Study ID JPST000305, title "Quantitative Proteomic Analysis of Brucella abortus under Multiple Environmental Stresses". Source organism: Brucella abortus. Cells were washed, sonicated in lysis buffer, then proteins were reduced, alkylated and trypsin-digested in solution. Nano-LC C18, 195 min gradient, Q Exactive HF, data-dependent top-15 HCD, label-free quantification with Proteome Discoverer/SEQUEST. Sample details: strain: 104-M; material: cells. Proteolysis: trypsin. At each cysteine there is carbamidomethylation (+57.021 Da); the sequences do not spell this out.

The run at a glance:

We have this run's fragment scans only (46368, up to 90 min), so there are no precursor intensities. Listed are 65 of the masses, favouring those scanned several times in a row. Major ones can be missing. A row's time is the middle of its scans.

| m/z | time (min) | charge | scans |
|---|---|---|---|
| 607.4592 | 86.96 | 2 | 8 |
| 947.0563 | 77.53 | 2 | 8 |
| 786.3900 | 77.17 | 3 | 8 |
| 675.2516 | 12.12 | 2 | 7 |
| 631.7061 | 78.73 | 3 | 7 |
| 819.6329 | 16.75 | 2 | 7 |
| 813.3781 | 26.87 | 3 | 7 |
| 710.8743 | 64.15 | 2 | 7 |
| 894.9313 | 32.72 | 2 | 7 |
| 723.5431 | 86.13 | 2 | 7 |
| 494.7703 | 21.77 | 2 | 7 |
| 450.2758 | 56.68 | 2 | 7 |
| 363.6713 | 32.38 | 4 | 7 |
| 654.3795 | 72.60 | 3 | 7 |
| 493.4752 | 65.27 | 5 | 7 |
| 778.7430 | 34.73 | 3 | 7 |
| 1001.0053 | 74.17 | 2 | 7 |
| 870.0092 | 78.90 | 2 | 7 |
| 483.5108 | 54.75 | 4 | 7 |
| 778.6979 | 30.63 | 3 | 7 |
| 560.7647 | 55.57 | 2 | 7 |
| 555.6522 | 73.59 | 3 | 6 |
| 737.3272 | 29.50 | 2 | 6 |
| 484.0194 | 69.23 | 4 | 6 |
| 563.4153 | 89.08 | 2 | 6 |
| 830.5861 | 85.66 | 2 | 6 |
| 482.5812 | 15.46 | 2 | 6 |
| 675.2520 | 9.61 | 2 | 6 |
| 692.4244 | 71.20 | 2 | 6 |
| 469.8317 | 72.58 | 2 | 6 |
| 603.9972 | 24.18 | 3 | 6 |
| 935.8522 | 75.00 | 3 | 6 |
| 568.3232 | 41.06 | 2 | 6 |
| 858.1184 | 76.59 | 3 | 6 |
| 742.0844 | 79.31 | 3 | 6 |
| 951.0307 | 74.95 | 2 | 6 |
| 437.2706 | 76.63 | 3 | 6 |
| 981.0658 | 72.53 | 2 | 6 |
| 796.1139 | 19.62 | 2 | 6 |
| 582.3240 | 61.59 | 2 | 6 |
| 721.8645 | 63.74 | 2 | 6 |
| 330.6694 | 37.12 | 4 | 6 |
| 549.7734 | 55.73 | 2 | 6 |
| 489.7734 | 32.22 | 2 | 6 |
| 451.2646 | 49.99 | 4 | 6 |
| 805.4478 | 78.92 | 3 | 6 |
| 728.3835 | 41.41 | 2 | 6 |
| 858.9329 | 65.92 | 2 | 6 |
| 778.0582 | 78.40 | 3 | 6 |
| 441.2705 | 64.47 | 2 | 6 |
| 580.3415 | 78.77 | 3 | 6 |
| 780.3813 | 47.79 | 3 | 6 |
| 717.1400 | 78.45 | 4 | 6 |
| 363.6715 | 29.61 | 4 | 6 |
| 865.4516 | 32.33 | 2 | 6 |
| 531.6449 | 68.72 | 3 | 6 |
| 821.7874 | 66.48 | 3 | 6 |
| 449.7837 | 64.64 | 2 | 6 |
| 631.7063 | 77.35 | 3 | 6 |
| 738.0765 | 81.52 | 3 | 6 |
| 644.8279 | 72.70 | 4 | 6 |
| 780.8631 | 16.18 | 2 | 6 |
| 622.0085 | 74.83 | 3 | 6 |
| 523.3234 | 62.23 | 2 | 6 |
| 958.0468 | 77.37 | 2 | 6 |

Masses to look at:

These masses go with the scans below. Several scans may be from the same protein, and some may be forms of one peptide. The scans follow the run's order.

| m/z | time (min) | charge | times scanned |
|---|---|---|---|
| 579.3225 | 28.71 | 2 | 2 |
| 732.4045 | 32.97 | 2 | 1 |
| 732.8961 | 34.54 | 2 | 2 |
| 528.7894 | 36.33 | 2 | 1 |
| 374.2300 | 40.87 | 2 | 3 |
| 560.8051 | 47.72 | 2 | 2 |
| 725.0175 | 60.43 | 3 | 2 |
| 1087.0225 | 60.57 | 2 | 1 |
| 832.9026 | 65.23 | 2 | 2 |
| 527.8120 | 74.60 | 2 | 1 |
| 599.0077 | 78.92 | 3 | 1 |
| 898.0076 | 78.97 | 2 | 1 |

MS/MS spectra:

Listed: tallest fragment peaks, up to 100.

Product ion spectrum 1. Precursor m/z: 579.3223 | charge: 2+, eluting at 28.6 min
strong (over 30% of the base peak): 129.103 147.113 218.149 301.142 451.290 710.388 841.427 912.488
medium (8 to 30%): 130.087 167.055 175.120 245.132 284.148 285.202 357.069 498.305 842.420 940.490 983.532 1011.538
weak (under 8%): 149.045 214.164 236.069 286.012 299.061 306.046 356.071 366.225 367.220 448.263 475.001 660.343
Candidate peptides: {"LLRDPDMVAK": "near certain"}
Peak labels:
m/z 129.103: y1-18
m/z 130.087: y1-17
m/z 147.113: y1
m/z 218.149: y2
m/z 448.263: y4
m/z 498.305: b4
m/z 660.343: y6
m/z 710.388: b6
m/z 841.427: b7
m/z 940.490: b8
m/z 983.532: a9
m/z 1011.538: b9

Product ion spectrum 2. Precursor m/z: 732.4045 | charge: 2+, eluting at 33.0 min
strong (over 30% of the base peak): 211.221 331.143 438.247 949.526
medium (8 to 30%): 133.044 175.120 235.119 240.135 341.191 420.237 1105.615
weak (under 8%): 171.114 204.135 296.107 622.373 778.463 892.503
Candidate peptides: {"LGSTGVGNGVAIPHGK": "near certain"}
Peak labels:
m/z 171.114: b2
m/z 204.135: y2
m/z 235.119: internal-PH
m/z 240.135: b3-18
m/z 341.191: y3
m/z 420.237: y4-18
m/z 438.247: y4
m/z 622.373: y6
m/z 778.463: y8
m/z 892.503: y9
m/z 949.526: y10
m/z 1105.615: y12

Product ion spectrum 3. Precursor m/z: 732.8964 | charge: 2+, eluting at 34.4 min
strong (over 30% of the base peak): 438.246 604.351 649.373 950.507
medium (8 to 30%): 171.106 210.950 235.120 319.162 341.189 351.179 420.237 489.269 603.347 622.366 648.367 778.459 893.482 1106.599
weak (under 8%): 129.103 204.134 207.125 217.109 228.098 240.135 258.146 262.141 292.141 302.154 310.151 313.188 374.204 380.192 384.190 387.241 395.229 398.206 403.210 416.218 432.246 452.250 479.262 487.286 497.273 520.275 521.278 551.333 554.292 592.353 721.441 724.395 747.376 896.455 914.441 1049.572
Against scan 2, this peptide measures about 0.98 Da heavier. Recurring here: scan 2's y2, y3, y4, y6 and y8. Shifted by that mass: that scan's y9 to 893.482, y10 to 950.507, y12 to 1106.599.
Candidate peptides: {"LGSTGVGN(deam)GVAIPHGK": "near certain"}
Peak labels:
m/z 129.103: y1-18
m/z 204.134: y2
m/z 207.125: internal-PH-28
m/z 235.120: internal-PH
m/z 240.135: b3-18
m/z 258.146: b3
m/z 292.141: internal-PHG
m/z 341.189: y3
m/z 398.206: b5-18
m/z 416.218: b5
m/z 420.237: y4-18
m/z 438.246: y4
m/z 497.273: b6-18
m/z 551.333: y5
m/z 554.292: b7-18
m/z 622.366: y6
m/z 721.441: y7
m/z 724.395: prec-17^2
m/z 778.459: y8
m/z 893.482: y9
m/z 896.455: b11-18
m/z 950.507: y10
m/z 1049.572: y11
m/z 1106.599: y12

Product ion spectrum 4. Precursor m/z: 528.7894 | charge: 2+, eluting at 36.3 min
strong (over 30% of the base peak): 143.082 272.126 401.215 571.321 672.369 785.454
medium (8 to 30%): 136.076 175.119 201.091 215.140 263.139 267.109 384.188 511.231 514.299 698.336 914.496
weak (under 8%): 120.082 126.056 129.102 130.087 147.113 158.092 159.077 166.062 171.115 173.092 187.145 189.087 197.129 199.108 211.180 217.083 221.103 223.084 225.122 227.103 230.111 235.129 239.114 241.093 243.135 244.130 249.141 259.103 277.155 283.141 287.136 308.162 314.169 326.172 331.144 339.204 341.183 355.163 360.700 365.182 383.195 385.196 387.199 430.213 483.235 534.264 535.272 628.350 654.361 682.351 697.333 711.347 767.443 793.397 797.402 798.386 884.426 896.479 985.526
Candidate peptides: {"AAELTGLPER": "near certain"}
Peak labels:
m/z 143.082: b2
m/z 158.092: y1-17
m/z 159.077: internal-TG
m/z 171.115: internal-GL
m/z 175.119: y1
m/z 187.145: internal-LT-28
m/z 197.129: internal-LT-18
m/z 199.108: internal-PE-28
m/z 215.140: internal-LT
m/z 225.122: internal-EL-18
m/z 227.103: internal-PE
m/z 243.135: internal-EL
m/z 244.130: a3
m/z 272.126: b3
m/z 277.155: y5-18^2
m/z 287.136: y2-17
m/z 314.169: internal-AEL
m/z 384.188: y3-17
m/z 401.215: y3
m/z 514.299: y4
m/z 571.321: y5
m/z 654.361: y6-18
m/z 672.369: y6
m/z 767.443: y7-18
m/z 785.454: y7
m/z 896.479: y8-18
m/z 914.496: y8
m/z 985.526: y9

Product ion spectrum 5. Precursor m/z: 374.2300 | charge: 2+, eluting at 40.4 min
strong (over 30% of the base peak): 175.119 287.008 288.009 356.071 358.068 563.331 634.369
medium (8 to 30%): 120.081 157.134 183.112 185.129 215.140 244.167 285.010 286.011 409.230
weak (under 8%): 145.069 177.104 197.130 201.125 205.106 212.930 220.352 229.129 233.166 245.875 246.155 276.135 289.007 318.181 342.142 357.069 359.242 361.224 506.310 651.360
Candidate peptides: {"IAGFLAR": "very likely"}
Peak labels:
m/z 120.081: immonium F
m/z 157.134: a2
m/z 175.119: y1
m/z 185.129: b2
m/z 229.129: y2-17
m/z 246.155: y2
m/z 276.135: internal-AGF
m/z 318.181: internal-GFL
m/z 359.242: y3
m/z 506.310: y4
m/z 563.331: y5
m/z 634.369: y6

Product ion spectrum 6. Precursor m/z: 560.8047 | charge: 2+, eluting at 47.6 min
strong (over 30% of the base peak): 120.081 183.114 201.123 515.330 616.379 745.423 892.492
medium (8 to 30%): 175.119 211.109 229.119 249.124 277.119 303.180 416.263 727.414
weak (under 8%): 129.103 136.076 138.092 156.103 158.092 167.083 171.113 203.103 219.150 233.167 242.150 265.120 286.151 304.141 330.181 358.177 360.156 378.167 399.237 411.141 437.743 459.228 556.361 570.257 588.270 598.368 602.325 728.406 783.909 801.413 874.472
Candidate peptides: {"EVFETVLQR": "near certain"}
Peak labels:
m/z 120.081: immonium F
m/z 158.092: y1-17
m/z 175.119: y1
m/z 201.123: a2
m/z 211.109: b2-18
m/z 229.119: b2
m/z 242.150: internal-LQ
m/z 249.124: internal-FE-28
m/z 277.119: internal-FE
m/z 286.151: y2-17
m/z 303.180: y2
m/z 358.177: b3-18
m/z 360.156: internal-FET-18
m/z 378.167: internal-FET
m/z 399.237: y3-17
m/z 416.263: y3
m/z 437.743: y7-18^2
m/z 515.330: y4
m/z 588.270: b5-18
m/z 598.368: y5-18
m/z 616.379: y5
m/z 727.414: y6-18
m/z 745.423: y6
m/z 892.492: y7

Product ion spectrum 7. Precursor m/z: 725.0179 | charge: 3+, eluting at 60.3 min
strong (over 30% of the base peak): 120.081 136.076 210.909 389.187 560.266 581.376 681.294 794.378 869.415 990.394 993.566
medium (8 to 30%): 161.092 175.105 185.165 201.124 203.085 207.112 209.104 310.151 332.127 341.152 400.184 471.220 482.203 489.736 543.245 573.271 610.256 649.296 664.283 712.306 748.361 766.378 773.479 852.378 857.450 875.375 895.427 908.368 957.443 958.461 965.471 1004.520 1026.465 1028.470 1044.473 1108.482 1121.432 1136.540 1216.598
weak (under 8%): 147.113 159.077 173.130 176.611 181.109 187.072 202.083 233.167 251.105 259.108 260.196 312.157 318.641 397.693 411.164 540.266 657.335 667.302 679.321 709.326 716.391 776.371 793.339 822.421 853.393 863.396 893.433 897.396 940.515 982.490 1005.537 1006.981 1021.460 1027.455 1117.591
Candidate peptides: {"GTHDAQALYSFLTAHPTSNAA": "near certain"}
Peak labels:
m/z 120.081: immonium F
m/z 136.076: immonium Y
m/z 159.077: b2
m/z 161.092: y2
m/z 181.109: internal-AH-28
m/z 187.072: internal-DA
m/z 202.083: internal-SN
m/z 209.104: internal-AH
m/z 251.105: internal-YS
m/z 310.151: internal-TAH
m/z 341.152: b7^2
m/z 389.187: b8-17^2
m/z 397.693: b8^2
m/z 400.184: internal-PTSN
m/z 411.164: b4
m/z 471.220: internal-PTSNA
m/z 482.203: b5
m/z 543.245: y6-17
m/z 560.266: y6
m/z 610.256: b6
m/z 679.321: y7-18
m/z 681.294: b7
m/z 776.371: b8-18
m/z 794.378: b8
m/z 852.378: y9-17
m/z 869.415: y9
m/z 957.443: b9
m/z 965.471: y10-17
m/z 982.490: y10
m/z 1006.981: b19^2
m/z 1026.465: b10-18
m/z 1027.455: b10-17
m/z 1044.473: b10
m/z 1216.598: y12

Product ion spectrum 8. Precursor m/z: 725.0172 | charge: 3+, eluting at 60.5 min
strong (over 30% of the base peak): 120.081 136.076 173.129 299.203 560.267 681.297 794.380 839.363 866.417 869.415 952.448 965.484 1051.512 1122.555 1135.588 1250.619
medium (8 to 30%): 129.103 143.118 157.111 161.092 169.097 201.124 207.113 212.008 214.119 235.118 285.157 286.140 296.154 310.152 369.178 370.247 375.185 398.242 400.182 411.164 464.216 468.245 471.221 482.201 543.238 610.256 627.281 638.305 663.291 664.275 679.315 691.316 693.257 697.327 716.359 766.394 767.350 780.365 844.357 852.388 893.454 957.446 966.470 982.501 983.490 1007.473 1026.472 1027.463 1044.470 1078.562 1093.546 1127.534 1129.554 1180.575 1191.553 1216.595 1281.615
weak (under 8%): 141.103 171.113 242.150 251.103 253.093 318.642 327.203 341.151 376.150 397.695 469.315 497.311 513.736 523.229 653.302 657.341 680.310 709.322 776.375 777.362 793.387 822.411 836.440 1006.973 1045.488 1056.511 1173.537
The same precursor as scan 7 and at about the same time. Recurring here: scan 7's b9, b10, b19^2, y2, y6, y9, y10 and y12.
Candidate peptides: {"GTHDAQALYSFLTAHPTSNAA": "near certain"}
Peak labels:
m/z 120.081: immonium F
m/z 136.076: immonium Y
m/z 161.092: y2
m/z 235.118: internal-HP
m/z 251.103: internal-YS
m/z 253.093: internal-HD
m/z 286.140: internal-PTS
m/z 310.152: internal-TAH
m/z 341.151: b7^2
m/z 397.695: b8^2
m/z 400.182: internal-PTSN
m/z 411.164: b4
m/z 471.221: internal-PTSNA
m/z 482.201: b5
m/z 513.736: b10-18^2
m/z 543.238: y6-17
m/z 560.267: y6
m/z 610.256: b6
m/z 653.302: a7
m/z 663.291: b7-18
m/z 664.275: b7-17
m/z 679.315: y7-18
m/z 680.310: y7-17
m/z 681.297: b7
m/z 697.327: y7
m/z 776.375: b8-18
m/z 777.362: b8-17
m/z 794.380: b8
m/z 852.388: y9-17
m/z 869.415: y9
m/z 957.446: b9
m/z 965.484: y10-17
m/z 982.501: y10
m/z 1006.973: b19^2
m/z 1026.472: b10-18
m/z 1027.463: b10-17
m/z 1044.470: b10
m/z 1129.554: y11
m/z 1173.537: b11-18
m/z 1191.553: b11
m/z 1216.595: y12
Another precursor seems to contribute: GVGIAVLPDYMADK (2+), giving b3 214.119, b4 327.203, b5 398.242, y4 464.216, b6 497.311, y5 627.281, y7 839.363, y8 952.448, y9 1051.512, y10 1122.555

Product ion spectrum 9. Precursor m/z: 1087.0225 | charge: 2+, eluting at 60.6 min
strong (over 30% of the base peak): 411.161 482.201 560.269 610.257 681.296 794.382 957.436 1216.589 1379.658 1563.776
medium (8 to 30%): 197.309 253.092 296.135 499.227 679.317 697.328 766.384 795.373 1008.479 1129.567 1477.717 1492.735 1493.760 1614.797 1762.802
The same neutral mass as scan 8, in a different charge state and at about the same time. Shared peaks include scan 8's b6, b7, b8, b9, y6, y7, y11 and y12.
Candidate peptides: {"GTHDAQALYSFLTAHPTSNAA": "near certain"}
Peak labels:
m/z 253.092: internal-HD
m/z 296.135: b3
m/z 411.161: b4
m/z 482.201: b5
m/z 560.269: y6
m/z 610.257: b6
m/z 679.317: y7-18
m/z 681.296: b7
m/z 697.328: y7
m/z 766.384: a8
m/z 794.382: b8
m/z 957.436: b9
m/z 1129.567: y11
m/z 1216.589: y12
m/z 1379.658: y13
m/z 1492.735: y14
m/z 1563.776: y15

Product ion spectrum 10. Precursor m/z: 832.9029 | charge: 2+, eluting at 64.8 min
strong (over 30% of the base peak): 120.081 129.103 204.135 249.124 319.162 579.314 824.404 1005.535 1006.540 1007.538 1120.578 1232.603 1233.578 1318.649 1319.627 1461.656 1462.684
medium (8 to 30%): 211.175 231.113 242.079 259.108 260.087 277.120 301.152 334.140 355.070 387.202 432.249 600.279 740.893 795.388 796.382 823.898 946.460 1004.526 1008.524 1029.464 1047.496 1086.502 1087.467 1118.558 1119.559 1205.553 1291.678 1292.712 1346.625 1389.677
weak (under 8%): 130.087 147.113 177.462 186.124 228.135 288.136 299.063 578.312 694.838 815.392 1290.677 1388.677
Candidate peptides: unidentified

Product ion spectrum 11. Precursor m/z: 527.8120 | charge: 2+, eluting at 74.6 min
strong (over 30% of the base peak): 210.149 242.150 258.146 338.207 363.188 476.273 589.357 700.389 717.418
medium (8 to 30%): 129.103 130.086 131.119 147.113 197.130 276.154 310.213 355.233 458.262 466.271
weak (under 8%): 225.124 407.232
Candidate peptides: {"(pyro)-QLLQILSEK": "near certain"}
Peak labels:
m/z 129.103: y1-18
m/z 130.086: y1-17
m/z 147.113: y1
m/z 197.130: a2
m/z 225.124: b2
m/z 242.150: internal-LQ
m/z 258.146: y2-18
m/z 276.154: y2
m/z 310.213: a3
m/z 338.207: b3
m/z 355.233: internal-LLQ
m/z 363.188: y3
m/z 458.262: y4-18
m/z 466.271: b4
m/z 476.273: y4
m/z 589.357: y5
m/z 700.389: y6-17
m/z 717.418: y6

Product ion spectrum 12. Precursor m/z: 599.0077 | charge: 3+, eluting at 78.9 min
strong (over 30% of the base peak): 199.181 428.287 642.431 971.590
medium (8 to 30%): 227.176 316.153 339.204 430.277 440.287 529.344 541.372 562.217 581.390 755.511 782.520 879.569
Candidate peptides: {"MDLSDLIQPGAIIPALK": "very likely"}
Peak labels:
m/z 316.153: internal-DLS
m/z 339.204: internal-IQP
m/z 428.287: y4
m/z 440.287: y9^2
m/z 541.372: y5
m/z 562.217: b5
m/z 782.520: y8
m/z 879.569: y9

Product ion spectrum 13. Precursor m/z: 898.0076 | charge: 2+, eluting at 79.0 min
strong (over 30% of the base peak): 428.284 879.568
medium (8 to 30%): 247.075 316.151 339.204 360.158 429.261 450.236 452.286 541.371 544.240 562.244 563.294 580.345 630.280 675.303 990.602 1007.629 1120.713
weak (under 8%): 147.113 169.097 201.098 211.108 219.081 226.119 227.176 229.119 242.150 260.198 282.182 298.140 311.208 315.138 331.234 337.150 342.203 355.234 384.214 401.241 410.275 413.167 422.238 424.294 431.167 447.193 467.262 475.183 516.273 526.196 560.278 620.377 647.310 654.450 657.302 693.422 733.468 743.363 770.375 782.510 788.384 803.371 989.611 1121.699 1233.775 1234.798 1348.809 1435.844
The same neutral mass as scan 12, in a different charge state and at about the same time. Shared peaks include that scan's y4, y5, y8 and y9.
Candidate peptides: {"MDLSDLIQPGAIIPALK": "near certain"}
Peak labels:
m/z 147.113: y1
m/z 169.097: internal-PA
m/z 219.081: a2
m/z 226.119: internal-QP
m/z 227.176: internal-LI
m/z 229.119: internal-DL
m/z 242.150: internal-IQ
m/z 247.075: b2
m/z 260.198: y2
m/z 282.182: internal-IPA
m/z 298.140: internal-DLS-18
m/z 316.151: internal-DLS
m/z 331.234: y3
m/z 339.204: internal-IQP
m/z 342.203: internal-DLI
m/z 355.234: internal-LIQ
m/z 360.158: b3
m/z 410.275: y4-18
m/z 428.284: y4
m/z 447.193: b4
m/z 452.286: internal-LIQP
m/z 541.371: y5
m/z 647.310: a6
m/z 654.450: y6
m/z 657.302: b6-18
m/z 675.303: b6
m/z 770.375: b7-18
m/z 782.510: y8
m/z 788.384: b7
m/z 879.568: y9
m/z 990.602: y10-17
m/z 1007.629: y10
m/z 1120.713: y11
m/z 1233.775: y12
m/z 1348.809: y13
m/z 1435.844: y14

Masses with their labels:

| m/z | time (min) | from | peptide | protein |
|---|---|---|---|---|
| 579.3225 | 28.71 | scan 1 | LLRDPDMVAK | ptsN |
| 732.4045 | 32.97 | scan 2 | LGSTGVGNGVAIPHGK | ptsN |
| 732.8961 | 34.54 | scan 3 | LGSTGVGN(deam)GVAIPHGK | ptsN |
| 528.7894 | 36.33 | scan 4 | AAELTGLPER | ptsN |
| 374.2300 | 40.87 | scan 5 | IAGFLAR | - |
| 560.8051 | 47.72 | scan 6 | EVFETVLQR | ptsN |
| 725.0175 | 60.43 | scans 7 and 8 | GTHDAQALYSFLTAHPTSNAA | ptsN |
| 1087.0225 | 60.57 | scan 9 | GTHDAQALYSFLTAHPTSNAA | ptsN |
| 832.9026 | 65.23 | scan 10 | unknown | - |
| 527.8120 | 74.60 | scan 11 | (pyro)-QLLQILSEK | ptsN |
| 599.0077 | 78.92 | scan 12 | MDLSDLIQPGAIIPALK | ptsN |
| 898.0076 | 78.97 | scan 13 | MDLSDLIQPGAIIPALK | ptsN |

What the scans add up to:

- Scans 1, 2, 3, 4, 6, 7, 8, 9, 11, 12 and 13: 7 peptides of PtsN, PTS system, nitrogen regulatory IIA component (ptsN, Q57FL5). These scans cover residues 1-17, 23-50, 53-68, 122-131 and 134-154 of its 154 residues.